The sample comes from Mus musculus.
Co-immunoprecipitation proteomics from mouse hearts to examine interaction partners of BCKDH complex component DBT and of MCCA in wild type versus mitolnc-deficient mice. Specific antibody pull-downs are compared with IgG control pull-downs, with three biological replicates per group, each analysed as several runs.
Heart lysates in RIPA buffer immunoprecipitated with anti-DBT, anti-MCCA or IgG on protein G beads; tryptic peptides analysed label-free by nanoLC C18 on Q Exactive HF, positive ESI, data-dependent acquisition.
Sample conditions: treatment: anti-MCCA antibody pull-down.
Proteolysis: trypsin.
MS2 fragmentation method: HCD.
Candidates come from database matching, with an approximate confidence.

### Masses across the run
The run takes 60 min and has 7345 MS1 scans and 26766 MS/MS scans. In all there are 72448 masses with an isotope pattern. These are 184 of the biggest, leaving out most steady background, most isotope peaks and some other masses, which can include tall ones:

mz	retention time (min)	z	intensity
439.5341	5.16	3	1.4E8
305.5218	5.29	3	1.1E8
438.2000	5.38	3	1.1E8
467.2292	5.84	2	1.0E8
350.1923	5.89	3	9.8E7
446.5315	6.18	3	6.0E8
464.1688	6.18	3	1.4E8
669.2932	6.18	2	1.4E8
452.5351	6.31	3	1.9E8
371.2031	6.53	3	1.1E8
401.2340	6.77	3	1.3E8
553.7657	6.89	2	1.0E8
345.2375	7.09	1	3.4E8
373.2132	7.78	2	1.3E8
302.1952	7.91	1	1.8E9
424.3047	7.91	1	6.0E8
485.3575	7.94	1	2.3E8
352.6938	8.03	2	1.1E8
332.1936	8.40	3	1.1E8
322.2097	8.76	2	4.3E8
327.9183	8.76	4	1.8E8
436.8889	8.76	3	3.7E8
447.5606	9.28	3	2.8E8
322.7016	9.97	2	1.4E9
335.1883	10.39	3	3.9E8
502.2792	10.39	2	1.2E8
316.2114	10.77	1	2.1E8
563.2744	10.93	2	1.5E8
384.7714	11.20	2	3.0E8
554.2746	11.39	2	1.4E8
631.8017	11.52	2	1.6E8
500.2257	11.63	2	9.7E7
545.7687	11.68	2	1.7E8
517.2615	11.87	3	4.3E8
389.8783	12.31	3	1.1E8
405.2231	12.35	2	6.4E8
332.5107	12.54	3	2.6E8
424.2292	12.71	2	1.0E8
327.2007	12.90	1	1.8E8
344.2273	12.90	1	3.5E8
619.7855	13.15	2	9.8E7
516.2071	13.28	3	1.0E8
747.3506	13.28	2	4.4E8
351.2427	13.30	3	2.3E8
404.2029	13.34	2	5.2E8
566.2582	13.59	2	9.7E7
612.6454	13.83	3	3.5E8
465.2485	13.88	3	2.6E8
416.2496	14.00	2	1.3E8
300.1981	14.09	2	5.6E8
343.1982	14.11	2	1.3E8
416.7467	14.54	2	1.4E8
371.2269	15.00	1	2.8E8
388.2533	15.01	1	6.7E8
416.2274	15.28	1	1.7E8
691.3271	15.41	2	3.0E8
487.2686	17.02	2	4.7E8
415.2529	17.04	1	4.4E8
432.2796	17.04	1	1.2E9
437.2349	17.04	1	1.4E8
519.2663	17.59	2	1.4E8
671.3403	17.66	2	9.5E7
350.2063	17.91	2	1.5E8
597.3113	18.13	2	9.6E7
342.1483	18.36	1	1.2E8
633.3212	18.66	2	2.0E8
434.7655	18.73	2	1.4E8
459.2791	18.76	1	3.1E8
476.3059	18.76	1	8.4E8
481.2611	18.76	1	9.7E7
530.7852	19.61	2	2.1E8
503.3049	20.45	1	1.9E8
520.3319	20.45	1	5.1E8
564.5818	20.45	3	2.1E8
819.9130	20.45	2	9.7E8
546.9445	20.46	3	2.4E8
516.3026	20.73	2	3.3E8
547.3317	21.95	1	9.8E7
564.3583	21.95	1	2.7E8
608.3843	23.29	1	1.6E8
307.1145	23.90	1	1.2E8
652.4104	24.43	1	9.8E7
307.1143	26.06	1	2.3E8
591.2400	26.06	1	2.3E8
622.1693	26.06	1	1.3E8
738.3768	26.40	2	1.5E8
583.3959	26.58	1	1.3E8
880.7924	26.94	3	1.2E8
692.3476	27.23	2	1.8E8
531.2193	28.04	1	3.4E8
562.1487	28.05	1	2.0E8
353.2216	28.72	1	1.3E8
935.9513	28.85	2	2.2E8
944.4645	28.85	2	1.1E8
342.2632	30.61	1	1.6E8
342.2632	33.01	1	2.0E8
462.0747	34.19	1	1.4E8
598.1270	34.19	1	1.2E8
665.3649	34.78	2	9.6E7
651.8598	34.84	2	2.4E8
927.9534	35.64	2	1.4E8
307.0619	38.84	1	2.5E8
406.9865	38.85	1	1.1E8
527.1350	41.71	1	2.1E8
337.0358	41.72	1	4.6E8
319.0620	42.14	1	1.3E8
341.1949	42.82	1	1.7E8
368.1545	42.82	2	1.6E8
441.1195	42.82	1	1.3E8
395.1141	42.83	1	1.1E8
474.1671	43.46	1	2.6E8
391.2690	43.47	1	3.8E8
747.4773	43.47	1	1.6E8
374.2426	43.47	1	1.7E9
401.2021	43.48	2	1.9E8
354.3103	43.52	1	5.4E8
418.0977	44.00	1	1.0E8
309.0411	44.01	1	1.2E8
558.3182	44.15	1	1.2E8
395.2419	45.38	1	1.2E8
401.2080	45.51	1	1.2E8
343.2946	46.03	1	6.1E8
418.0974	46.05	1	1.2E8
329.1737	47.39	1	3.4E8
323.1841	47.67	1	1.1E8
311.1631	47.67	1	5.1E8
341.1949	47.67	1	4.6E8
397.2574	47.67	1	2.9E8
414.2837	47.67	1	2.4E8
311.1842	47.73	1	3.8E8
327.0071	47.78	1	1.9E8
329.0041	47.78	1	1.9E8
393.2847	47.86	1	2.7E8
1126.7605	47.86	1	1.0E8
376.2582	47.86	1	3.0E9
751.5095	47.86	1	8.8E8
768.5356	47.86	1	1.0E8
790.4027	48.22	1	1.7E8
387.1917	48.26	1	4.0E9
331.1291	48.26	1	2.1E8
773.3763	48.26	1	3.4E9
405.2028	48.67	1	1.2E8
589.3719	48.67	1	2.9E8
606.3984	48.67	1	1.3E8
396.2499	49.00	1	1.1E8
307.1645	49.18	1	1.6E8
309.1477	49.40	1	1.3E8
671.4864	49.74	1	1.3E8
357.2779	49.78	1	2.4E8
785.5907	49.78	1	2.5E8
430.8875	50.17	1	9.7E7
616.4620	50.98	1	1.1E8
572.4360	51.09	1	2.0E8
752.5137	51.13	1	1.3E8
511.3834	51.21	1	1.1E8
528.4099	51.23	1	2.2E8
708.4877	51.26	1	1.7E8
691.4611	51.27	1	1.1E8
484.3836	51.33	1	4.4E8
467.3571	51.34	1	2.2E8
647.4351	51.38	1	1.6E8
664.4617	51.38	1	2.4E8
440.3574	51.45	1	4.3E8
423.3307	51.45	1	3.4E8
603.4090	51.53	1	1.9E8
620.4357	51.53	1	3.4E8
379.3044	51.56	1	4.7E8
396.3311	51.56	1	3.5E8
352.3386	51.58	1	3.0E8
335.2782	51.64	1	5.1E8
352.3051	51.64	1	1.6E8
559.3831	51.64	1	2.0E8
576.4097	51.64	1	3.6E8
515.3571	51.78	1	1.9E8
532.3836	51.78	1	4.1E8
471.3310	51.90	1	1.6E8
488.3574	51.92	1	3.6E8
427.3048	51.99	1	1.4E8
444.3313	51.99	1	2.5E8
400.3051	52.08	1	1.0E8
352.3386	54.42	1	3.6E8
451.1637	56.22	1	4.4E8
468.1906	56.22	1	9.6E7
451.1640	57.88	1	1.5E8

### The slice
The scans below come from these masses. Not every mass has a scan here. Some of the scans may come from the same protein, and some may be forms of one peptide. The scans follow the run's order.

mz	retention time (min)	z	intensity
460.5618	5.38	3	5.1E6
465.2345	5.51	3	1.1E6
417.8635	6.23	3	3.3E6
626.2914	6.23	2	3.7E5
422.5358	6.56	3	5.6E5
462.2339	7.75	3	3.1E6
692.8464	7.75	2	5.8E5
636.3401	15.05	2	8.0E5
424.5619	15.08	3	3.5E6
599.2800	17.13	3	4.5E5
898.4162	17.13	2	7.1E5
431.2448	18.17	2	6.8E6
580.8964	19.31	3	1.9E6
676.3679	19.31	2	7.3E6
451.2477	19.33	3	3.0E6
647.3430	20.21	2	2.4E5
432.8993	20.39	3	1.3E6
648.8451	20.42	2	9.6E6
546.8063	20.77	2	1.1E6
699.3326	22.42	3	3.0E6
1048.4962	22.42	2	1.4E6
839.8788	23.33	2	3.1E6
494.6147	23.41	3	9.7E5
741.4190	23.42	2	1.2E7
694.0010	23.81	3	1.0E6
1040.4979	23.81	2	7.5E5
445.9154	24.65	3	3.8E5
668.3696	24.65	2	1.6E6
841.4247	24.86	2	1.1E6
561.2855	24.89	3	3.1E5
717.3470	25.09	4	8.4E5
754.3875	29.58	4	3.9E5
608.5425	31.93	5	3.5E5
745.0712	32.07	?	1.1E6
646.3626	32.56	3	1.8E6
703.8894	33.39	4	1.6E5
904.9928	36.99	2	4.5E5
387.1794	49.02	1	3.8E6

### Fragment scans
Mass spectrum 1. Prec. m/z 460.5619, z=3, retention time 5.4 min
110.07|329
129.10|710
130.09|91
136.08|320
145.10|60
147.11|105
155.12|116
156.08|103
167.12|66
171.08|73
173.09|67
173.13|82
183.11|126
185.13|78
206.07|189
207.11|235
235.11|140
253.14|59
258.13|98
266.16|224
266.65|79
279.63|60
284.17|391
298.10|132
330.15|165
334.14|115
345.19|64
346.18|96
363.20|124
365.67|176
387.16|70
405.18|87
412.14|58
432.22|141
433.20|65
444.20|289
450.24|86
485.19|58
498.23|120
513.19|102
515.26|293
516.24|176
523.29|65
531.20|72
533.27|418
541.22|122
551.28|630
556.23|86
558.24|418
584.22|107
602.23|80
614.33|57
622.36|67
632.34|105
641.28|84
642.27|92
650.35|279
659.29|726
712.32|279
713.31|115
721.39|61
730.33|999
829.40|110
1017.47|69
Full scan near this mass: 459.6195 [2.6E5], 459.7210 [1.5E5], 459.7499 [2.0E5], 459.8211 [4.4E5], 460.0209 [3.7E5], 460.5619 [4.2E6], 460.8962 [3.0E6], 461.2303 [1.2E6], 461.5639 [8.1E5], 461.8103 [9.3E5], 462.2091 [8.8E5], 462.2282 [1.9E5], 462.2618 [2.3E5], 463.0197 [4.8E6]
Best candidate: KAYSTVATNC(+57.02)HK, probability 99%
Interpreted peaks:
* 110.07 = H immonium
* 129.10 = y1-H2O
* 130.09 = y1-NH3
* 136.08 = Y immonium
* 145.10 = AT-CO internal
* 147.11 = y1
* 173.09 = AT internal
* 183.11 = b2-NH3
* 207.11 = AY-CO internal
* 235.11 = AY internal
* 266.16 = y2-H2O
* 279.63 = y4^2
* 284.17 = y2
* 298.10 = C(+57.02)H internal
* 330.15 = y5^2
* 345.19 = b3-H2O
* 346.18 = b3-NH3
* 363.20 = b3
* 365.67 = y6^2
* 412.14 = NC(+57.02)H internal
* 432.22 = b4-H2O
* 433.20 = b4-NH3
* 444.20 = y3
* 450.24 = b4
* 513.19 = TNC(+57.02)H internal
* 523.29 = a5
* 533.27 = b5-H2O
* 541.22 = y4-NH3
* 551.28 = b5
* 558.24 = y4
* 622.36 = a6
* 632.34 = b6-H2O
* 641.28 = y5-H2O
* 642.27 = y5-NH3
* 650.35 = b6
* 659.29 = y5
* 712.32 = y6-H2O
* 721.39 = b7
* 730.33 = y6
* 829.40 = y7
* 1017.47 = y9

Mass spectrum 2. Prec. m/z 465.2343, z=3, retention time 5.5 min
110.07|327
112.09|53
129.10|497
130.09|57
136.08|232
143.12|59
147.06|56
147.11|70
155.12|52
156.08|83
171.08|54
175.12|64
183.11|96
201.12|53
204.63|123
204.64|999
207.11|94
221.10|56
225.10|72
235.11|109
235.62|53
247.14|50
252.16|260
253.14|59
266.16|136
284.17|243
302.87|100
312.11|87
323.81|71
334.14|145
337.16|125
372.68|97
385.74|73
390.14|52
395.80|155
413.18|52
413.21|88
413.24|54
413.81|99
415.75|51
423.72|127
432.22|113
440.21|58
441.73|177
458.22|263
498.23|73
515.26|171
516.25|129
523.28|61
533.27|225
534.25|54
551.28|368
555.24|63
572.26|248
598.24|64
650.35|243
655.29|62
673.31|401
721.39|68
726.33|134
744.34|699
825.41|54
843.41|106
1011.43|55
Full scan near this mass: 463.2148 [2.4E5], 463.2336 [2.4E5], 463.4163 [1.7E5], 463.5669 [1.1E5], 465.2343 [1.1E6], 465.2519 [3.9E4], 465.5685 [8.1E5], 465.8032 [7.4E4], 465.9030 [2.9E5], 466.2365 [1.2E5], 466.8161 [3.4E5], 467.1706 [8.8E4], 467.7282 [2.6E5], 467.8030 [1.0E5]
Against scan 1, the neutral mass is about 14.02 Da heavier. Shared peaks include that scan's b5, b6, b7, y1 and y2. Shifted by that mass, divided by the ion's charge: scan 1's y3 to 458.22, y4 to 572.26, y5 to 673.31, y5^2 to 337.16, y6 to 744.34.
Best candidate: KAYSTVATNC(+71.04)HK, probability 90%
Interpreted peaks:
* 110.07 = H immonium
* 129.10 = y1-H2O
* 130.09 = y1-NH3
* 136.08 = Y immonium
* 147.11 = y1
* 183.11 = b2-NH3
* 201.12 = TV internal
* 207.11 = AY-CO internal
* 235.11 = AY internal
* 266.16 = y2-H2O
* 284.17 = y2
* 312.11 = C(+71.04)H internal
* 337.16 = y5^2
* 372.68 = y6^2
* 390.14 = TNC(+71.04) internal
* 413.21 = y7-H2O^2
* 432.22 = b4-H2O
* 440.21 = y3-H2O
* 458.22 = y3
* 516.25 = y9^2
* 523.28 = a5
* 533.27 = b5-H2O
* 534.25 = b5-NH3
* 551.28 = b5
* 555.24 = y4-NH3
* 572.26 = y4
* 650.35 = b6
* 655.29 = y5-H2O
* 673.31 = y5
* 721.39 = b7
* 726.33 = y6-H2O
* 744.34 = y6
* 825.41 = y7-H2O
* 843.41 = y7

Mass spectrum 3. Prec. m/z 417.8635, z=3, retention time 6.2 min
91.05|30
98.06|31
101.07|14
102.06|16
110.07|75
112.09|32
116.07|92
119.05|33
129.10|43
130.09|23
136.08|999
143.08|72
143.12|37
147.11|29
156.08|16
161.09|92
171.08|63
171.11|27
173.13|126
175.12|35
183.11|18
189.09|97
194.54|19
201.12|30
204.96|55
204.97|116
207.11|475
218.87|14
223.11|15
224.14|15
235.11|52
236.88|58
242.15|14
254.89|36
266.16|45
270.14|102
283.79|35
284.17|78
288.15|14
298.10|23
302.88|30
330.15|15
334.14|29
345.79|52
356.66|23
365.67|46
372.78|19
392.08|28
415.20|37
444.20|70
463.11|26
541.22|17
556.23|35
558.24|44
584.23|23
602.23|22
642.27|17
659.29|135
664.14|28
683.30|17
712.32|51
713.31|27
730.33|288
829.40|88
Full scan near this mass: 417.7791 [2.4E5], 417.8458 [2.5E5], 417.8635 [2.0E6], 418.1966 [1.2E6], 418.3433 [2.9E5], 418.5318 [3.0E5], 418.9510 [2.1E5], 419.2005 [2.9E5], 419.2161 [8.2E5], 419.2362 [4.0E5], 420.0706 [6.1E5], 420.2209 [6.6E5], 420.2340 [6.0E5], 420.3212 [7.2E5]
Relative to scan 1, the neutral mass is about 128.10 Da lighter. Recurring here: scan 1's y2, y3, y4, y5, y5^2, y6, y6^2 and y7. Shifted by that mass: that scan's b3 to 235.11 (b2 here).
Best candidate: AYSTVATNC(+57.02)HK, probability 99%
Interpreted peaks:
* 110.07 = H immonium
* 129.10 = y1-H2O
* 130.09 = y1-NH3
* 136.08 = Y immonium
* 143.12 = VA-CO internal
* 147.11 = y1
* 161.09 = ST-CO internal
* 171.08 = ST-H2O internal
* 171.11 = VA internal
* 173.13 = TV-CO internal
* 183.11 = TV-H2O internal
* 189.09 = ST internal
* 201.12 = TV internal
* 207.11 = a2
* 235.11 = b2
* 266.16 = y2-H2O
* 270.14 = STV-H2O internal
* 284.17 = y2
* 288.15 = STV internal
* 298.10 = C(+57.02)H internal
* 330.15 = y5^2
* 356.66 = y6-H2O^2
* 365.67 = y6^2
* 415.20 = y7^2
* 444.20 = y3
* 541.22 = y4-NH3
* 558.24 = y4
* 642.27 = y5-NH3
* 659.29 = y5
* 712.32 = y6-H2O
* 730.33 = y6
* 829.40 = y7

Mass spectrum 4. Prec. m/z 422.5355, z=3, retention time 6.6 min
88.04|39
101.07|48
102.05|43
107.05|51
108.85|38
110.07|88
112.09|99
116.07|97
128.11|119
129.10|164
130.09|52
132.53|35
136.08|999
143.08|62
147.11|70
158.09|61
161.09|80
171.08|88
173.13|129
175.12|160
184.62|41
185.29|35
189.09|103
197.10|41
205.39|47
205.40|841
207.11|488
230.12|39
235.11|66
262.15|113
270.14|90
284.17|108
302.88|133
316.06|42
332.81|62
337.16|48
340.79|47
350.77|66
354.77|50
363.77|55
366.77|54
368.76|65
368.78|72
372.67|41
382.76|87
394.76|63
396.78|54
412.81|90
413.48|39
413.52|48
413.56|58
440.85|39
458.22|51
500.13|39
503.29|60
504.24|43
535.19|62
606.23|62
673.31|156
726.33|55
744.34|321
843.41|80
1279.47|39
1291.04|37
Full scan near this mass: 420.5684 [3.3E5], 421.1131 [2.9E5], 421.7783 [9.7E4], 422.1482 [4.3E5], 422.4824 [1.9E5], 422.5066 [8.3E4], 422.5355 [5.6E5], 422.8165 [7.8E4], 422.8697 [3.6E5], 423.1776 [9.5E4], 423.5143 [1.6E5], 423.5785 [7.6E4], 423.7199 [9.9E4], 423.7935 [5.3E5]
Against scan 3, this peptide measures about 14.02 Da heavier. The peaks in common include that scan's b2, y1 and y2. Shifted by that mass, divided by the ion's charge: that scan's y3 to 458.22, y5 to 673.31, y5^2 to 337.16, y6 to 744.34, y6^2 to 372.67.
Best candidate: AYSTVATNC(+71.04)HK, probability 90%
Interpreted peaks:
* 110.07 = H immonium
* 129.10 = y1-H2O
* 130.09 = y1-NH3
* 136.08 = Y immonium
* 147.11 = y1
* 207.11 = a2
* 235.11 = b2
* 284.17 = y2
* 337.16 = y5^2
* 372.67 = y6^2
* 458.22 = y3
* 504.24 = b5-H2O
* 673.31 = y5
* 726.33 = y6-H2O
* 744.34 = y6
* 843.41 = y7

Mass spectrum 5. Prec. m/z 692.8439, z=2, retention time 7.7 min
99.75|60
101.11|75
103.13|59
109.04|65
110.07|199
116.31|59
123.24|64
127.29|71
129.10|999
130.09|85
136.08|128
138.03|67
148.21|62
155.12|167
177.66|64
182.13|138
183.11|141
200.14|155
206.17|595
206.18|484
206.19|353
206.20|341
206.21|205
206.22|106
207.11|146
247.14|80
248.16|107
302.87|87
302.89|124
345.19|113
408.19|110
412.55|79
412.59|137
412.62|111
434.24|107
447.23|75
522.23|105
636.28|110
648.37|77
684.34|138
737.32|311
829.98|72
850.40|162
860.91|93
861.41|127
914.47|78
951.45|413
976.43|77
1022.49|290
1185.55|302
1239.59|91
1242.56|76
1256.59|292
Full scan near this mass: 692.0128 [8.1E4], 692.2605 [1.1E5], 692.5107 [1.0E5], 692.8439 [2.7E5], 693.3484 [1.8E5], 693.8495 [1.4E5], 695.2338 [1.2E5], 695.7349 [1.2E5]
Best candidate: KAYATITNNC(+57.02)TK, probability 90%
Interpreted peaks:
* 101.11 = a1
* 129.10 = y1-H2O
* 130.09 = y1-NH3
* 136.08 = Y immonium
* 182.13 = b2-H2O
* 183.11 = b2-NH3
* 200.14 = b2
* 248.16 = y2
* 345.19 = b3-H2O
* 408.19 = y3
* 434.24 = b4
* 522.23 = y4
* 636.28 = y5
* 648.37 = b6
* 684.34 = precursor-NH3^2
* 737.32 = y6
* 850.40 = y7
* 951.45 = y8
* 1022.49 = y9
* 1185.55 = y10
* 1256.59 = y11

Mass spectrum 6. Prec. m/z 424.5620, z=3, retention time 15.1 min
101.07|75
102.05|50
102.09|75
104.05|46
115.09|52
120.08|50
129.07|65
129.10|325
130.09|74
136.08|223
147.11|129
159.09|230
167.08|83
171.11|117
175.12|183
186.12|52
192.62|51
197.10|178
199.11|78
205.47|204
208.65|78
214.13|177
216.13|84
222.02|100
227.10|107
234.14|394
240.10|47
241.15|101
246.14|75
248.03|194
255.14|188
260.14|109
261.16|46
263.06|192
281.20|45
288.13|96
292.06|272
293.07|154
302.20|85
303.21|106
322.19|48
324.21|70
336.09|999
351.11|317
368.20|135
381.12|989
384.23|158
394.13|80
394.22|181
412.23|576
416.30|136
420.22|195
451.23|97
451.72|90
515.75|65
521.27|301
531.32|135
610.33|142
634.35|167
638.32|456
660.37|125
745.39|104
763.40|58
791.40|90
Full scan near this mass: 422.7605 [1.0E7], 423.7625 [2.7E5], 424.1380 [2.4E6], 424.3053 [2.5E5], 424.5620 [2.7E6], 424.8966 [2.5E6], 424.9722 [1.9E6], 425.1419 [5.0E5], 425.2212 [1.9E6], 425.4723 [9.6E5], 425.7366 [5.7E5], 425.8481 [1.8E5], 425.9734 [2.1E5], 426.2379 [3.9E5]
Best candidate: GRPTPEITWSK, probability 99%
Interpreted peaks:
* 102.05 = E immonium
* 129.10 = y1-H2O
* 130.09 = y1-NH3
* 147.11 = y1
* 159.09 = W immonium
* 197.10 = b2-NH3
* 214.13 = b2
* 216.13 = y2-H2O
* 234.14 = y2
* 246.14 = b5-H2O^2
* 255.14 = b5^2
* 384.23 = a4
* 394.22 = b4-H2O
* 412.23 = b4
* 420.22 = y3
* 521.27 = y4
* 610.33 = a6
* 634.35 = y5
* 638.32 = b6
* 745.39 = y6-H2O
* 763.40 = y6

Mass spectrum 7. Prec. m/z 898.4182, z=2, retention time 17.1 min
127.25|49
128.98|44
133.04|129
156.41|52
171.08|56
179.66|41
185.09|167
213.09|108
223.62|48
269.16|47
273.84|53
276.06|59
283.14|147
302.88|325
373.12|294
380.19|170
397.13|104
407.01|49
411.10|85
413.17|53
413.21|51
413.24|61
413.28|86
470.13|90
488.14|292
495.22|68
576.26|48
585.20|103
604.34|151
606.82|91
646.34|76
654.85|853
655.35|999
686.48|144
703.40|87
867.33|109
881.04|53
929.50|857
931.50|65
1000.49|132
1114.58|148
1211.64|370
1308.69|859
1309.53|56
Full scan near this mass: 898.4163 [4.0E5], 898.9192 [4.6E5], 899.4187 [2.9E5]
Best candidate: DPC(+57.02)DPPGQPEVTNITR, probability 99%
Interpreted peaks:
* 133.04 = C(cam) immonium
* 185.09 = a2
* 213.09 = b2
* 276.06 = C(+57.02)D internal
* 283.14 = PGQ internal
* 373.12 = b3
* 380.19 = PPGQ internal
* 470.13 = b4-H2O
* 488.14 = b4
* 585.20 = b5
* 604.34 = y5
* 646.34 = y12-NH3^2
* 654.85 = y12^2
* 655.35 = y12^2 13C
* 703.40 = y6
* 867.33 = b8
* 929.50 = y8
* 1114.58 = y10
* 1211.64 = y11
* 1308.69 = y12

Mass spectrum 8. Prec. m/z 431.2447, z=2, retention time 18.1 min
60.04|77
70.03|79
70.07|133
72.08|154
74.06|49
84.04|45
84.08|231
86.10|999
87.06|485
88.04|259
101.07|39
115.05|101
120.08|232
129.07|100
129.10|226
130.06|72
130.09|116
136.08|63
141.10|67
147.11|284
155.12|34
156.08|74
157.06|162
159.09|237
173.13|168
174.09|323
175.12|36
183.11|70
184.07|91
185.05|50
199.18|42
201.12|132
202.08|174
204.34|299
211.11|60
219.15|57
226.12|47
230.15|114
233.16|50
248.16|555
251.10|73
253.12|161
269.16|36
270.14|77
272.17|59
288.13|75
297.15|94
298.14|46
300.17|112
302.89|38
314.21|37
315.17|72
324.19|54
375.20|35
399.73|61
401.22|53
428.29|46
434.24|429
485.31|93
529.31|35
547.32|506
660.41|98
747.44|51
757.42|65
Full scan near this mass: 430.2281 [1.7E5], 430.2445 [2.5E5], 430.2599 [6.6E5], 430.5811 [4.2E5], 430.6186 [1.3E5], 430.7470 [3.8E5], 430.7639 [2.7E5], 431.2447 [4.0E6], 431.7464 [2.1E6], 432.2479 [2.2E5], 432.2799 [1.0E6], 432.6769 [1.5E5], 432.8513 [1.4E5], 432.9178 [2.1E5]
Best candidate: NSILWTK, probability 99%
Interpreted peaks:
* 60.04 = S immonium
* 74.06 = T immonium
* 84.08 = K-NH3 immonium
* 86.10 = L/I immonium
* 87.06 = a1
* 129.10 = y1-H2O
* 130.09 = y1-NH3
* 147.11 = y1
* 159.09 = W immonium
* 173.13 = SI-CO internal
* 174.09 = a2
* 183.11 = SI-H2O internal
* 184.07 = b2-H2O
* 185.05 = b2-NH3
* 201.12 = SI internal
* 202.08 = b2
* 230.15 = y2-H2O
* 248.16 = y2
* 272.17 = LW-CO internal
* 288.13 = WT internal
* 297.15 = b3-H2O
* 298.14 = b3-NH3
* 300.17 = LW internal
* 314.21 = SIL internal
* 315.17 = b3
* 401.22 = LWT internal
* 434.24 = y3
* 529.31 = y4-H2O
* 547.32 = y4
* 660.41 = y5
* 747.44 = y6

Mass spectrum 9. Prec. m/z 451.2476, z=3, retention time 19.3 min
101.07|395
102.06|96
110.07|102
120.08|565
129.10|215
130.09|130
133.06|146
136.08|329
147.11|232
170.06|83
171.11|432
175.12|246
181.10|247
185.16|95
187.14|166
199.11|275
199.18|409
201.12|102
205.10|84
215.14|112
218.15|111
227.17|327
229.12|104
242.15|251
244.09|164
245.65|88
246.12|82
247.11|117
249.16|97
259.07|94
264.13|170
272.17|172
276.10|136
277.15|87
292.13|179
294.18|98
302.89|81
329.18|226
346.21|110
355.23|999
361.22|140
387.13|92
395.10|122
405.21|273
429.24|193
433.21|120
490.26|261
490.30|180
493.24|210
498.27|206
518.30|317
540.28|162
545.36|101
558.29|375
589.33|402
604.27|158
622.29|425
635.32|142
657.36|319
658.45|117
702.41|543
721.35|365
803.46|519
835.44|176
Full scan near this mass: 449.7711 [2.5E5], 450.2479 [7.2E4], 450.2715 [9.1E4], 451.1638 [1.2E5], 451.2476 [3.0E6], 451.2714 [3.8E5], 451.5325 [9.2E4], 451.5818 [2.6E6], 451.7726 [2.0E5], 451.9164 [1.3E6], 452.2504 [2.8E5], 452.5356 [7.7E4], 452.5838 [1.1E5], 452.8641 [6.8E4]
Best candidate: IIQYIVEM(+15.99)QAK, probability 99%
Interpreted peaks:
* 101.07 = Q immonium
* 102.06 = E immonium
* 129.10 = y1-H2O
* 130.09 = y1-NH3
* 136.08 = Y immonium
* 147.11 = y1
* 199.18 = a2
* 201.12 = y2-NH3
* 218.15 = y2
* 227.17 = b2
* 329.18 = y3-NH3
* 346.21 = y3
* 355.23 = b3
* 429.24 = y4-CH4SO
* 490.30 = a4
* 493.24 = y4
* 518.30 = b4
* 558.29 = y5-CH4SO
* 604.27 = y5-H2O
* 622.29 = y5
* 657.36 = y6-CH4SO
* 721.35 = y6
Probable co-eluting peptide: FGVTITVHPEPR (3+, m/z 451.58): y1 175.12, b2 205.10, y2 272.17, b4 405.21, y4 498.27, y5 635.32, y7 835.44

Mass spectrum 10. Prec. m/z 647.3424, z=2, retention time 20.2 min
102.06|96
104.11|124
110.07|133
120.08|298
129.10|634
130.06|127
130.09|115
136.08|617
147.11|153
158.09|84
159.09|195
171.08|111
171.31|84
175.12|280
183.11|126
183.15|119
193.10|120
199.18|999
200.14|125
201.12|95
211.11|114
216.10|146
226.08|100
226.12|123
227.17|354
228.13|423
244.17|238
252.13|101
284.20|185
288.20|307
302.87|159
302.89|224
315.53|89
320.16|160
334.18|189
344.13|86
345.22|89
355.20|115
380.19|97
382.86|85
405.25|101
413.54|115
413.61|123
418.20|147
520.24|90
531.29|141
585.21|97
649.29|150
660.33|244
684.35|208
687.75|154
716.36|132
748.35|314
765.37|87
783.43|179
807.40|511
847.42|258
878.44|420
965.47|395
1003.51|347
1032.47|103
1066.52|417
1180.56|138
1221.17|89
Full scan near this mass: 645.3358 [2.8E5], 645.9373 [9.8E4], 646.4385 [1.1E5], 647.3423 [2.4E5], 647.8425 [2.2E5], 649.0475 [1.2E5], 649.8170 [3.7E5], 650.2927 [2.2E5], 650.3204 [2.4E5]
Best candidate: ILGYVVEM(+15.99)Q(+0.98)PK, probability 99%
Interpreted peaks:
* 102.06 = E immonium
* 129.10 = y1-H2O
* 130.09 = y1-NH3
* 136.08 = Y immonium
* 147.11 = y1
* 199.18 = a2
* 227.17 = b2
* 244.17 = y2
* 284.20 = b3
* 320.16 = GYV internal
* 334.18 = LGY internal
* 355.20 = y3-H2O
* 520.24 = y4
* 649.29 = y5
* 684.35 = y6-CH4SO
* 748.35 = y6
* 783.43 = y7-CH4SO
* 847.42 = y7
* 1003.51 = y9-CH4SO

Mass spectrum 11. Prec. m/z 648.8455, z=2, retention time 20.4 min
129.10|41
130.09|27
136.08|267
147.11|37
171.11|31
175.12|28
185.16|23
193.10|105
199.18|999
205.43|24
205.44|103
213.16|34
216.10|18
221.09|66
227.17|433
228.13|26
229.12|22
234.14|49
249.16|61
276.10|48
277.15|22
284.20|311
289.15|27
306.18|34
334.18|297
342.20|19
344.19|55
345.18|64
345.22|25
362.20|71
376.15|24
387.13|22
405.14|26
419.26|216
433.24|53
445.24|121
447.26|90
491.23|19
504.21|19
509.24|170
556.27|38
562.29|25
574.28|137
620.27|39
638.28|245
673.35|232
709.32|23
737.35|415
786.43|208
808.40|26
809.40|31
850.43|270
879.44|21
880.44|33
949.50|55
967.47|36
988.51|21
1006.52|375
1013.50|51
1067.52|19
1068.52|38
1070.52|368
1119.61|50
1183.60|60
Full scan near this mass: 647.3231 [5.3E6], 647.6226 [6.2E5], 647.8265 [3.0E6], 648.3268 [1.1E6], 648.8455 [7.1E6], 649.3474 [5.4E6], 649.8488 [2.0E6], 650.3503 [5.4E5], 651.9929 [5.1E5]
Best candidate: ILGYIVEM(+15.99)QSK, probability 99%
Interpreted peaks:
* 129.10 = y1-H2O
* 130.09 = y1-NH3
* 136.08 = Y immonium
* 147.11 = y1
* 171.11 = LG internal
* 185.16 = IV-CO internal
* 193.10 = GY-CO internal
* 199.18 = a2
* 213.16 = IV internal
* 216.10 = QS internal
* 221.09 = GY internal
* 227.17 = b2
* 229.12 = VE internal
* 234.14 = y2
* 249.16 = YI-CO internal
* 276.10 = M(+15.99)Q internal
* 277.15 = YI internal
* 284.20 = b3
* 334.18 = LGY internal
* 342.20 = IVE internal
* 344.19 = y3-H2O
* 345.18 = y3-NH3
* 362.20 = y3
* 376.15 = VEM(+15.99) internal
* 387.13 = EM(+15.99)Q-H2O internal
* 405.14 = EM(+15.99)Q internal
* 419.26 = a4
* 433.24 = GYIV internal
* 445.24 = y4-CH4SO
* 447.26 = b4
* 491.23 = y4-H2O
* 504.21 = VEM(+15.99)Q internal
* 509.24 = y4
* 574.28 = y5-CH4SO
* 620.27 = y5-H2O
* 638.28 = y5
* 673.35 = y6-CH4SO
* 737.35 = y6
* 786.43 = y7-CH4SO
* 850.43 = y7
* 949.50 = y8-CH4SO
* 1006.52 = y9-CH4SO
* 1013.50 = y8
* 1070.52 = y9
* 1119.61 = y10-CH4SO
* 1183.60 = y10

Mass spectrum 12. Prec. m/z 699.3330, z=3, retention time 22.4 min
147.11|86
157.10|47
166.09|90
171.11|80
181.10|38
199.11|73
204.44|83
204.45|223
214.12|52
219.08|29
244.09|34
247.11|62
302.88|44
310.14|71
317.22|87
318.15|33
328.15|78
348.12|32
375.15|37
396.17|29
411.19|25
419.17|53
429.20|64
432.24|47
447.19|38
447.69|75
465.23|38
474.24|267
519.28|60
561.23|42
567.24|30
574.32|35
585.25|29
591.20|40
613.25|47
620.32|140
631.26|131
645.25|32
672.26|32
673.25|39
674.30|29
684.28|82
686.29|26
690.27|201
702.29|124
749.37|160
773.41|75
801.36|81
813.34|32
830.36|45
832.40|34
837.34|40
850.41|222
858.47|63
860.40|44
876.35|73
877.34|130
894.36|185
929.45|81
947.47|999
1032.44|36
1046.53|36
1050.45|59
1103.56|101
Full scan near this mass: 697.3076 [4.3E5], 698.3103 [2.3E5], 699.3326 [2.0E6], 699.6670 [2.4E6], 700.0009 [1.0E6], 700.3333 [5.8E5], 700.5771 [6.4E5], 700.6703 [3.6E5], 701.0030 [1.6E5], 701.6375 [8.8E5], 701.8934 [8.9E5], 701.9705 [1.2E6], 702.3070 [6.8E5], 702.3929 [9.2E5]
Best candidate: VM(+15.99)AENEFGVGVPTETSDAVK, probability 99%
Interpreted peaks:
* 147.11 = y1
* 157.10 = GV internal
* 171.11 = AV internal
* 181.10 = PT-H2O internal
* 199.11 = PT internal
* 214.12 = GVG internal
* 219.08 = M(+15.99)A internal
* 244.09 = EN internal
* 247.11 = b2
* 310.14 = PTE-H2O internal
* 317.22 = y3
* 318.15 = b3
* 328.15 = PTE internal
* 348.12 = M(+15.99)AE internal
* 375.15 = TSDA internal
* 419.17 = TETS internal
* 429.20 = PTET internal
* 432.24 = y4
* 447.19 = b4
* 465.23 = y9-H2O^2
* 474.24 = y9^2
* 519.28 = y5
* 561.23 = b5
* 620.32 = y6
* 631.26 = PTETSD internal
* 672.26 = b6-H2O
* 673.25 = b6-NH3
* 690.27 = b6
* 749.37 = y7
* 830.36 = b8-CH4SO
* 832.40 = y8-H2O
* 837.34 = b7
* 850.41 = y8
* 876.35 = b8-H2O
* 877.34 = b8-NH3
* 894.36 = b8
* 929.45 = y9-H2O
* 947.47 = y9
* 1032.44 = b10-H2O
* 1046.53 = y10
* 1050.45 = b10
* 1103.56 = y11

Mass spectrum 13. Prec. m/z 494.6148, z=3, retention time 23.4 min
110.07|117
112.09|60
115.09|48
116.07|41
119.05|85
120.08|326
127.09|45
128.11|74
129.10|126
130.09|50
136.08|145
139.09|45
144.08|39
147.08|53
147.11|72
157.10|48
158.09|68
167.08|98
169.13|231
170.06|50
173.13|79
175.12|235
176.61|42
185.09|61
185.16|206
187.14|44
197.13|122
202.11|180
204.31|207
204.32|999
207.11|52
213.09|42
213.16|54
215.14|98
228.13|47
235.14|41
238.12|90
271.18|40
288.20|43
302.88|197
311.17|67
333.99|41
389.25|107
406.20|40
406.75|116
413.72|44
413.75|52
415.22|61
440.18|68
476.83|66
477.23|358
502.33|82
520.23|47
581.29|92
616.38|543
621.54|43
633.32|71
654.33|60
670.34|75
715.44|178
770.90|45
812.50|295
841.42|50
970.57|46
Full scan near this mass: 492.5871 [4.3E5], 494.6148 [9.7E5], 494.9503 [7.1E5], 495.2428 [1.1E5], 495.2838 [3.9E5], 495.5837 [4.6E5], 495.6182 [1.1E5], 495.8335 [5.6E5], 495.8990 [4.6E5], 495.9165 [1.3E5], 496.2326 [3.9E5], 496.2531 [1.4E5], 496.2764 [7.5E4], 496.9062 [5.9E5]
Best candidate: VLDSPSAPVNLTIR, probability 99%
Interpreted peaks:
* 112.09 = R-NH3 immonium
* 158.09 = y1-NH3
* 175.12 = y1
* 185.16 = a2
* 213.16 = b2
* 271.18 = y2-NH3
* 288.20 = y2
* 311.17 = PVN internal
* 389.25 = y3
* 406.75 = y7^2
* 415.22 = b4
* 502.33 = y4
* 581.29 = b6-H2O
* 616.38 = y5
* 670.34 = b7
* 715.44 = y6
* 812.50 = y7
* 970.57 = y9

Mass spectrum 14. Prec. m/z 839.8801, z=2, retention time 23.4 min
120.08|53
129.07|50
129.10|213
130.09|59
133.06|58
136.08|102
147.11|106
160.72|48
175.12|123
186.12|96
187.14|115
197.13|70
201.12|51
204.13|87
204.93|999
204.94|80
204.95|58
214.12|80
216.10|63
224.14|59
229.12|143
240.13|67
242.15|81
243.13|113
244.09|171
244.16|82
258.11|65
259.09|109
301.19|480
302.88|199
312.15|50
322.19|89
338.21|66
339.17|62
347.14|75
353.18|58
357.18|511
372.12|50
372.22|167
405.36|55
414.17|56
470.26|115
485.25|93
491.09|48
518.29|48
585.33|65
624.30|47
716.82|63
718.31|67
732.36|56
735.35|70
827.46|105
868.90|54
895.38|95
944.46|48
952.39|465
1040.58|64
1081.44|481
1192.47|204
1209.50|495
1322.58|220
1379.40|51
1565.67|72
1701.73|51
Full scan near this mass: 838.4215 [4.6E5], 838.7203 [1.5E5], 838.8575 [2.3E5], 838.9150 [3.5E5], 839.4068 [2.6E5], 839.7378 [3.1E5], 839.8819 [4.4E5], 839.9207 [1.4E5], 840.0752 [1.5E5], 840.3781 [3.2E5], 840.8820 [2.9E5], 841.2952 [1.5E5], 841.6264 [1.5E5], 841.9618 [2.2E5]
Best candidate: no confident match

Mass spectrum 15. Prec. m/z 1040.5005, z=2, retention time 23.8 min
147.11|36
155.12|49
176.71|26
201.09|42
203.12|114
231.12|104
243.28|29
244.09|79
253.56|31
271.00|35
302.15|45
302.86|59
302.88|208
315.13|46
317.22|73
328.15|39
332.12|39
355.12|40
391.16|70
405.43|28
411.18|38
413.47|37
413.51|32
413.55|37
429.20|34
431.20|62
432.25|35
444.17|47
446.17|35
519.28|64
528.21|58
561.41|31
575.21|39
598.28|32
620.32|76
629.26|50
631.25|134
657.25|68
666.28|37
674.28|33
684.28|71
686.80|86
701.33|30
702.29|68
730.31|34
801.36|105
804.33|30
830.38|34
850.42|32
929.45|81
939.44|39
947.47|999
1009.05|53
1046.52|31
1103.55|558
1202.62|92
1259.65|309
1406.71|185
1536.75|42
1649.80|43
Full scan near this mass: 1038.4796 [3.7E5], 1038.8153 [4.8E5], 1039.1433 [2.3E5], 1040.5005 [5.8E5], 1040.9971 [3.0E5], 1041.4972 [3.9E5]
Relative to scan 12, the neutral mass is about 15.99 Da lighter. Recurring here: scan 12's y1, y3, y4, y5, y6, y8, y9 and y11. Shifted by that mass: scan 12's b2 to 231.12, b3 to 302.15, b4 to 431.20, b6 to 674.28.
Best candidate: VMAENEFGVGVPTETSDAVK, probability 99%
Interpreted peaks:
* 147.11 = y1
* 201.09 = AE internal
* 203.12 = a2
* 231.12 = b2
* 244.09 = EN internal
* 302.15 = b3
* 315.13 = AEN internal
* 317.22 = y3
* 328.15 = PTE internal
* 332.12 = MAE internal
* 391.16 = NEF internal
* 429.20 = PTET internal
* 431.20 = b4
* 432.25 = y4
* 444.17 = AENE internal
* 446.17 = MAEN internal
* 519.28 = y5
* 528.21 = b5-NH3
* 620.32 = y6
* 631.25 = PTETSD internal
* 657.25 = b6-NH3
* 674.28 = b6
* 850.42 = y8
* 929.45 = y9-H2O
* 947.47 = y9
* 1103.55 = y11
* 1202.62 = y12
* 1259.65 = y13
* 1406.71 = y14
* 1649.80 = y16

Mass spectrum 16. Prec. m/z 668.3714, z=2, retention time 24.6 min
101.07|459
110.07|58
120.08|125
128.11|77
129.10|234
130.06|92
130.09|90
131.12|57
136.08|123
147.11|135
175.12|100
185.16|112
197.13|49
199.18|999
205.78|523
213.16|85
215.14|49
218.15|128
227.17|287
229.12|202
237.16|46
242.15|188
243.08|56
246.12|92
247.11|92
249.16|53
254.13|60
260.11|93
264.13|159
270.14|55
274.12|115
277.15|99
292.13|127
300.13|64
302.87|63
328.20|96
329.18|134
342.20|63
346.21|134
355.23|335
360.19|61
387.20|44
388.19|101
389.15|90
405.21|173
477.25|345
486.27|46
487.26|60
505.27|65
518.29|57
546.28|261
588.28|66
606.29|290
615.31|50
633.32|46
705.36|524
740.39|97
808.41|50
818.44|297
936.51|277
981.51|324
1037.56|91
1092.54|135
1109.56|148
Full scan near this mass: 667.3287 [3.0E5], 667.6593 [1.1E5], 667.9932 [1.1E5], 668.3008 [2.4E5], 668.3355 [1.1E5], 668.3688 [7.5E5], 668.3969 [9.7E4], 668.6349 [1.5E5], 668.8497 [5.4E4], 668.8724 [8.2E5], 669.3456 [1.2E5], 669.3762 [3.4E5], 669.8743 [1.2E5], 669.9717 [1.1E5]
Relative to scan 9, the neutral mass is about 15.99 Da lighter. Recurring here: scan 9's b2, b3, b4, y1, y2 and y3. Moved by the same mass: that scan's y4 to 477.25, y5 to 606.29, y6 to 705.36.
Best candidate: IIQYIVEMQAK, probability 99%
Interpreted peaks:
* 101.07 = Q immonium
* 129.10 = y1-H2O
* 130.09 = y1-NH3
* 136.08 = Y immonium
* 147.11 = y1
* 185.16 = IV-CO internal
* 199.18 = a2
* 213.16 = IV internal
* 218.15 = y2
* 227.17 = b2
* 229.12 = VE internal
* 242.15 = IQ internal
* 249.16 = YI-CO internal
* 260.11 = MQ internal
* 264.13 = QY-CO internal
* 277.15 = YI internal
* 292.13 = QY internal
* 328.20 = y3-H2O
* 329.18 = y3-NH3
* 342.20 = IVE internal
* 346.21 = y3
* 355.23 = b3
* 389.15 = EMQ internal
* 405.21 = IQY internal
* 477.25 = y4
* 505.27 = YIVE internal
* 518.29 = b4
* 546.28 = y9-H2O^2
* 588.28 = y5-H2O
* 606.29 = y5
* 705.36 = y6
* 818.44 = y7
* 981.51 = y8
* 1092.54 = y9-NH3
* 1109.56 = y9

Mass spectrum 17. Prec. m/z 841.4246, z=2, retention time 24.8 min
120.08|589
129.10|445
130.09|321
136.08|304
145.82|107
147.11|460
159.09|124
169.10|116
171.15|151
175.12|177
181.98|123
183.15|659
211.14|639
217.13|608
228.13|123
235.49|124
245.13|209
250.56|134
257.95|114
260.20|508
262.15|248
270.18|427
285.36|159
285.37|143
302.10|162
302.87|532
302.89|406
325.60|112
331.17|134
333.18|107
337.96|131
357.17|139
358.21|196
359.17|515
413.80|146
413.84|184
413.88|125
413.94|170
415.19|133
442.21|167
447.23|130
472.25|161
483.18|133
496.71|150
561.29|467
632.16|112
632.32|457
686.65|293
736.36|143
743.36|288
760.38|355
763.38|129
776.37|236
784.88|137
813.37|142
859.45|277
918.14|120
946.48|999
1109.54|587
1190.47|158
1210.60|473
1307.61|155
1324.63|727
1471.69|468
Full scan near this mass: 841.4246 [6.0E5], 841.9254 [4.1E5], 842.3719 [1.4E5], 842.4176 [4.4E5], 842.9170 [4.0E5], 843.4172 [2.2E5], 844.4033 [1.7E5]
Best candidate: LPFNTYSVQAGEDLK, probability 99%
Interpreted peaks:
* 120.08 = F immonium
* 129.10 = y1-H2O
* 130.09 = y1-NH3
* 136.08 = Y immonium
* 147.11 = y1
* 183.15 = a2
* 211.14 = b2
* 217.13 = PF-CO internal
* 228.13 = VQ internal
* 245.13 = PF internal
* 260.20 = y2
* 302.10 = GED internal
* 358.21 = b3
* 359.17 = PFN internal
* 472.25 = b4
* 561.29 = y5
* 632.32 = y6
* 736.36 = b6
* 743.36 = y7-NH3
* 760.38 = y7
* 776.37 = y14-NH3^2
* 784.88 = y14^2
* 859.45 = y8
* 946.48 = y9
* 1109.54 = y10
* 1210.60 = y11
* 1307.61 = b12
* 1324.63 = y12
* 1471.69 = y13

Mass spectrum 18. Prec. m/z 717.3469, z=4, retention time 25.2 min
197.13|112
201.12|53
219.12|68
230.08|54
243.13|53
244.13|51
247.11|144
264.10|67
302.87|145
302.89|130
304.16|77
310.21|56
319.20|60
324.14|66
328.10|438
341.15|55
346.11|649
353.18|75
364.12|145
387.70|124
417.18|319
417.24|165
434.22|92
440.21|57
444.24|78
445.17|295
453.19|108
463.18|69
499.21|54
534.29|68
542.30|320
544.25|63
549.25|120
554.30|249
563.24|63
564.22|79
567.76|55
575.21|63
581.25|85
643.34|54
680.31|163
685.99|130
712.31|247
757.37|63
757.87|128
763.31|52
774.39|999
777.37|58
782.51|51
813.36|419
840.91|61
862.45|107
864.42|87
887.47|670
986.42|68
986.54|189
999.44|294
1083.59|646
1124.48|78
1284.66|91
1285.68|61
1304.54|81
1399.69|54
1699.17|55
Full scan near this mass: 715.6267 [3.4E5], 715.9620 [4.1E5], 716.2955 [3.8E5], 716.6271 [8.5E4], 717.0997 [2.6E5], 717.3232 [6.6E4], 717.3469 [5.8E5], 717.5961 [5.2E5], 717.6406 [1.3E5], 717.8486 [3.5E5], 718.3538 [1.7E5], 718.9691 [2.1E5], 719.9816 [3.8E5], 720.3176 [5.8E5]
Best candidate: ESM(+15.99)VVQWHEPINN(+0.98)GGSPVIGYHLER isolated at M+1, probability 85%
Interpreted peaks:
* 197.13 = PV internal
* 219.12 = M(+15.99)V-CO internal
* 230.08 = NN(+0.98) internal
* 243.13 = LE internal
* 247.11 = M(+15.99)V internal
* 304.16 = y2
* 310.21 = PVI internal
* 324.14 = WH internal
* 346.11 = b3-H2O
* 364.12 = b3
* 387.70 = y6^2
* 417.24 = y3
* 440.21 = PINN(+0.98) internal
* 444.24 = y7^2
* 445.17 = b4-H2O
* 453.19 = WHE internal
* 463.18 = b4
* 542.30 = y9^2
* 544.25 = b5-H2O
* 554.30 = y4
* 563.24 = b9-NH3^2
* 581.25 = QWHE internal
* 757.37 = y14^2
* 757.87 = y14^2 13C
* 774.39 = y6
* 862.45 = y16^2
* 887.47 = y7
* 986.54 = y8
* 1083.59 = y9
* 1124.48 = b9-H2O
* 1284.66 = y12
* 1399.69 = y13

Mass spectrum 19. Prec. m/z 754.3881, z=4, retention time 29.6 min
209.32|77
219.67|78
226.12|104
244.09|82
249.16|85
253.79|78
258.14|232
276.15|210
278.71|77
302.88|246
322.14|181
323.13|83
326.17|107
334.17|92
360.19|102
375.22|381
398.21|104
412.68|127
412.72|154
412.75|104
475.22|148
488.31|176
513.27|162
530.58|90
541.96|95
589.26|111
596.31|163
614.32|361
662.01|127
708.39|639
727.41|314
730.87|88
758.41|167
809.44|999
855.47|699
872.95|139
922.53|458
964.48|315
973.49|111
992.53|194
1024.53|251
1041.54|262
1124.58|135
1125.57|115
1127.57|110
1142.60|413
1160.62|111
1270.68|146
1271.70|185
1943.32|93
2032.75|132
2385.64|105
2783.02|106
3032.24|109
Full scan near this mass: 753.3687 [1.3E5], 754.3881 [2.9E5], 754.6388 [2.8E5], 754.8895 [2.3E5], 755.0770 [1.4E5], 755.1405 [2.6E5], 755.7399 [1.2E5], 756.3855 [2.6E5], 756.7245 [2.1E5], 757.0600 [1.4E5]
Best candidate: RNEITLQWTKPVYDGGSM(+15.99)ITGYIVEK, probability 99%
Interpreted peaks:
* 244.09 = NE internal
* 258.14 = y2-H2O
* 276.15 = y2
* 322.14 = TGY internal
* 334.17 = GYI internal
* 360.19 = PVY internal
* 375.22 = y3
* 475.22 = PVYD internal
* 488.31 = y4
* 513.27 = b4
* 589.26 = PVYDGG internal
* 596.31 = b5-H2O
* 614.32 = b5
* 708.39 = y6
* 727.41 = b6
* 809.44 = y7
* 855.47 = b7
* 872.95 = b14^2
* 922.53 = y8
* 964.48 = b17-H2O^2
* 973.49 = b17^2
* 1024.53 = b8-NH3
* 1041.54 = b8
* 1124.58 = b9-H2O
* 1125.57 = b9-NH3
* 1142.60 = b9
* 1270.68 = b10

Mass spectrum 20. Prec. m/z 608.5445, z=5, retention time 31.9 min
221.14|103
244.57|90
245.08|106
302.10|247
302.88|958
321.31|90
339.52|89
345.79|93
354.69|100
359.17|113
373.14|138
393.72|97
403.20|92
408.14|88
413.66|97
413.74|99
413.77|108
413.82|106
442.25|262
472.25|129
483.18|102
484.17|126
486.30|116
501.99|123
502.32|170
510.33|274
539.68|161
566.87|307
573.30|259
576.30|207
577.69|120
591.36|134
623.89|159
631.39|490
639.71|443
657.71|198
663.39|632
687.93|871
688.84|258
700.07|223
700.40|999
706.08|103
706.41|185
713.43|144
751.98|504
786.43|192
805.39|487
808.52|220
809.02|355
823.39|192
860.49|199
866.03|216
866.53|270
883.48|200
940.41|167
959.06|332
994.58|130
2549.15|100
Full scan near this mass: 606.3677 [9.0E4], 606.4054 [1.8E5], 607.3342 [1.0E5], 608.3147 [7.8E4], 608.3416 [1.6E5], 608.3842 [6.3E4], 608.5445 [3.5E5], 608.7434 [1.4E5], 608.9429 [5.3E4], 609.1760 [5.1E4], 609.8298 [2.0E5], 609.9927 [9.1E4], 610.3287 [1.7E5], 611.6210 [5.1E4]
Best candidate: LPFNTYSVQAGEDLKIEIPVIGRPRPK isolated at M+1, probability 98%
Interpreted peaks:
* 245.08 = ED internal
* 302.10 = GED internal
* 359.17 = PFN internal
* 373.14 = AGED internal
* 472.25 = b4
* 510.33 = y9^2
* 566.87 = y10^2
* 573.30 = b5
* 577.69 = y15^3
* 631.39 = y11^2
* 639.71 = y17^3
* 663.39 = y18^3
* 687.93 = y12^2
* 706.08 = y19^3
* 706.41 = y19^3 13C
* 751.98 = y13^2
* 805.39 = b7-H2O
* 808.52 = y14^2
* 809.02 = y14^2 13C
* 823.39 = b7
* 866.03 = y15^2
* 866.53 = y15^2 13C
* 959.06 = y17^2
* 994.58 = y18^2

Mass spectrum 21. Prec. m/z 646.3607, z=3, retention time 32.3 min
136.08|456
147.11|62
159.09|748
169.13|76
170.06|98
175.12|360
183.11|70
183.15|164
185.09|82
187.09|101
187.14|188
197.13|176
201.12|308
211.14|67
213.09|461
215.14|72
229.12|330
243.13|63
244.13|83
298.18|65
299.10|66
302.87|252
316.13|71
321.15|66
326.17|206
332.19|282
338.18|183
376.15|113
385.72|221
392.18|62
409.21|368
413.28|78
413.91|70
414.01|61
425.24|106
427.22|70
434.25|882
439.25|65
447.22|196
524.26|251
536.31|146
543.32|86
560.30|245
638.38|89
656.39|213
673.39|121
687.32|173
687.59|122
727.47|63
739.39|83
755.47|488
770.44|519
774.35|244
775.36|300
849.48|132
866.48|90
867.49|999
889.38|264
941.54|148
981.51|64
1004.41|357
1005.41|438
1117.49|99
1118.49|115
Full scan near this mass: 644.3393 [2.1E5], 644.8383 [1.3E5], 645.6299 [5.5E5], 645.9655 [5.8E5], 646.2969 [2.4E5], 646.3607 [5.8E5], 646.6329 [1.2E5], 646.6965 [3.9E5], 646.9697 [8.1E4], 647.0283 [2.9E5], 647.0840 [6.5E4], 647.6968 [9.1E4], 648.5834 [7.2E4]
Best candidate: KDSVLLVWEPPIIDGGAK, probability 99%
Interpreted peaks:
* 147.11 = y1
* 159.09 = W immonium
* 183.15 = PI-CO internal
* 201.12 = y2-NH3
* 211.14 = PI internal
* 229.12 = ID internal
* 244.13 = b2
* 316.13 = WE internal
* 332.19 = y4
* 385.72 = y8^2
* 413.28 = SVLL internal
* 425.24 = y9-H2O^2
* 434.25 = y9^2
* 439.25 = PIID internal
* 447.22 = y5
* 536.31 = y15^3
* 543.32 = b5
* 560.30 = y6
* 638.38 = b6-H2O
* 656.39 = b6
* 673.39 = y7
* 727.47 = a7
* 755.47 = b7
* 770.44 = y8
* 849.48 = y9-H2O
* 867.49 = y9
* 941.54 = b8

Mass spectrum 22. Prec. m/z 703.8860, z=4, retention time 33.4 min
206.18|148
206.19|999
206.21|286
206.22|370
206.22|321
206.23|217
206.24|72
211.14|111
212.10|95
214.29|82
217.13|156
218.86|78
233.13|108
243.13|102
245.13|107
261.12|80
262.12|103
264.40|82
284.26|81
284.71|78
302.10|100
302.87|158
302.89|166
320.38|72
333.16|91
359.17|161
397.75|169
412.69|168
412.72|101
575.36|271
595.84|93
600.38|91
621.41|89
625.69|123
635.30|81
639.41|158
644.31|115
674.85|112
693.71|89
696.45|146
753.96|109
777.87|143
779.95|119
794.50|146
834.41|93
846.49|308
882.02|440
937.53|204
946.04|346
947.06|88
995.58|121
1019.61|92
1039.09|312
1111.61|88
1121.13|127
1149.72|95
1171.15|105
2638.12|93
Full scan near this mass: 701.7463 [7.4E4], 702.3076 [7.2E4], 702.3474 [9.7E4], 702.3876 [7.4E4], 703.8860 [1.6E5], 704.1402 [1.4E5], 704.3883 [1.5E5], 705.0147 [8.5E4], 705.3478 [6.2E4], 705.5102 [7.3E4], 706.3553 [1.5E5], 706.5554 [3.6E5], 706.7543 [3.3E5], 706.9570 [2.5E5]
Best candidate: LPFNTYSVQAGEDLKIEIPVIGRPR, probability 90%
Interpreted peaks:
* 211.14 = b2
* 302.10 = GED internal
* 359.17 = PFN internal
* 397.75 = y7^2
* 575.36 = y10^2
* 639.41 = y11^2
* 794.50 = y7
* 846.49 = y15^2
* 882.02 = y16^2
* 937.53 = y17-NH3^2
* 946.04 = y17^2
* 995.58 = y18^2
* 1019.61 = y9-NH3
* 1039.09 = y19^2
* 1111.61 = y20-H2O^2
* 1149.72 = y10
* 1171.15 = y21^2

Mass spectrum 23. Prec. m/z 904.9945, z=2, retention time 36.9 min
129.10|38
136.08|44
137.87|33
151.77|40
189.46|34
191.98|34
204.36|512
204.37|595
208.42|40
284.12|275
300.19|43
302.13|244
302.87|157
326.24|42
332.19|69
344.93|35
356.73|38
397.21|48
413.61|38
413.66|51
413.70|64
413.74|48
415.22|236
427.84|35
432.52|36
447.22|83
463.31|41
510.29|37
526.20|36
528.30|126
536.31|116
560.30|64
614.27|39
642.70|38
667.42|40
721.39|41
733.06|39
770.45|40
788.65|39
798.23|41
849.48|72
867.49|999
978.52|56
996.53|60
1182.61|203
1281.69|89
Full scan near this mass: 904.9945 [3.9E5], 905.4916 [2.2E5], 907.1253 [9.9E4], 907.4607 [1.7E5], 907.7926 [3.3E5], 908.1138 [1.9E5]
Relative to scan 21, this peptide measures about 128.09 Da lighter. Shared peaks include scan 21's y4, y5, y6, y8 and y9. Moved by the same mass: that scan's b6 to 528.30 (b5 here).
Best candidate: DSVLLVWEPPIIDGGAK, probability 99%
Interpreted peaks:
* 129.10 = y1-H2O
* 284.12 = b3-H2O
* 300.19 = SVL internal
* 302.13 = b3
* 326.24 = VLL internal
* 332.19 = y4
* 397.21 = b4-H2O
* 415.22 = b4
* 447.22 = y5
* 510.29 = b5-H2O
* 528.30 = b5
* 536.31 = PPIID internal
* 560.30 = y6
* 770.45 = y8
* 849.48 = y9-H2O
* 867.49 = y9
* 978.52 = y10-H2O
* 996.53 = y10
* 1182.61 = y11
* 1281.69 = y12

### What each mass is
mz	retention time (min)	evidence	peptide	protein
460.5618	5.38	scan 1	KAYSTVATNC(+57.02)HK	Ttn
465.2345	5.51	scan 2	KAYSTVATNC(+71.04)HK	Ttn
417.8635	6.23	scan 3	AYSTVATNC(+57.02)HK	Ttn
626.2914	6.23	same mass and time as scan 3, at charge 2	AYSTVATNC(+57.02)HK	Ttn
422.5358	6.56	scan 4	AYSTVATNC(+71.04)HK	Ttn
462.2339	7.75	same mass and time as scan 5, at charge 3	KAYATITNNC(+57.02)TK	Ttn
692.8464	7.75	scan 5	KAYATITNNC(+57.02)TK	Ttn
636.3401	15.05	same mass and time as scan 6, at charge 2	GRPTPEITWSK	Ttn
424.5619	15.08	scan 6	GRPTPEITWSK	Ttn
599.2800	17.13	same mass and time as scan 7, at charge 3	DPC(+57.02)DPPGQPEVTNITR	Ttn
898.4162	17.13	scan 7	DPC(+57.02)DPPGQPEVTNITR	Ttn
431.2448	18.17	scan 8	NSILWTK	Ttn
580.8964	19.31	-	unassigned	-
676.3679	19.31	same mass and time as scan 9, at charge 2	IIQYIVEM(+15.99)QAK	Ttn
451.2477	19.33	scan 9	IIQYIVEM(+15.99)QAK	Ttn
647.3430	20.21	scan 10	ILGYVVEM(+15.99)Q(+0.98)PK	Ttn
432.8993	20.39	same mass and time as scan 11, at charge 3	ILGYIVEM(+15.99)QSK	Ttn
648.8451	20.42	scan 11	ILGYIVEM(+15.99)QSK	Ttn
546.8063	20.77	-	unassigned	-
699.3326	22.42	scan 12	VM(+15.99)AENEFGVGVPTETSDAVK	Ttn
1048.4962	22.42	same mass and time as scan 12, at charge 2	VM(+15.99)AENEFGVGVPTETSDAVK	Ttn
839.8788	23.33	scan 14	unassigned	-
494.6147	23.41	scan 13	VLDSPSAPVNLTIR	Ttn
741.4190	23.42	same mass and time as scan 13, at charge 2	VLDSPSAPVNLTIR	Ttn
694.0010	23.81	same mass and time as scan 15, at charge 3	VMAENEFGVGVPTETSDAVK	Ttn
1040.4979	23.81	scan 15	VMAENEFGVGVPTETSDAVK	Ttn
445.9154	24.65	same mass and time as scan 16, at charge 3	IIQYIVEMQAK	Ttn
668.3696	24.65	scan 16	IIQYIVEMQAK	Ttn
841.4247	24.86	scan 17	LPFNTYSVQAGEDLK	Ttn
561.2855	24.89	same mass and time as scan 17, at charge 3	LPFNTYSVQAGEDLK	Ttn
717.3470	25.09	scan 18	ESM(+15.99)VVQWHEPINN(+0.98)GGSPVIGYHLER isolated at M+1	Ttn
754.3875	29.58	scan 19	RNEITLQWTKPVYDGGSM(+15.99)ITGYIVEK	Ttn
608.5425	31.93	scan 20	LPFNTYSVQAGEDLKIEIPVIGRPRPK isolated at M+1	Ttn
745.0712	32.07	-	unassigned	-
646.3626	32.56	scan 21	KDSVLLVWEPPIIDGGAK	Ttn
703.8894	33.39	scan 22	LPFNTYSVQAGEDLKIEIPVIGRPR	Ttn
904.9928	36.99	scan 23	DSVLLVWEPPIIDGGAK	Ttn
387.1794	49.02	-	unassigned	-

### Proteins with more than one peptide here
- Scans 1, 2, 3, 4, 5, 6, 7, 8, 9, 10, 11, 12, 13, 15, 16, 17, 18, 19, 20, 21, 22 and 23: 18 peptides of Titin (Ttn, A2ASS6). These scans cover residues 23785-23796, 23869-23879, 24951-24961, 25226-25250, 25254-25260, 25323-25348, 25839-25849, 25918-25935, 25978-25997, 26033-26043, 26105-26131, 26984-26997, 27032-27043 and 27472-27487 of its 35213 residues.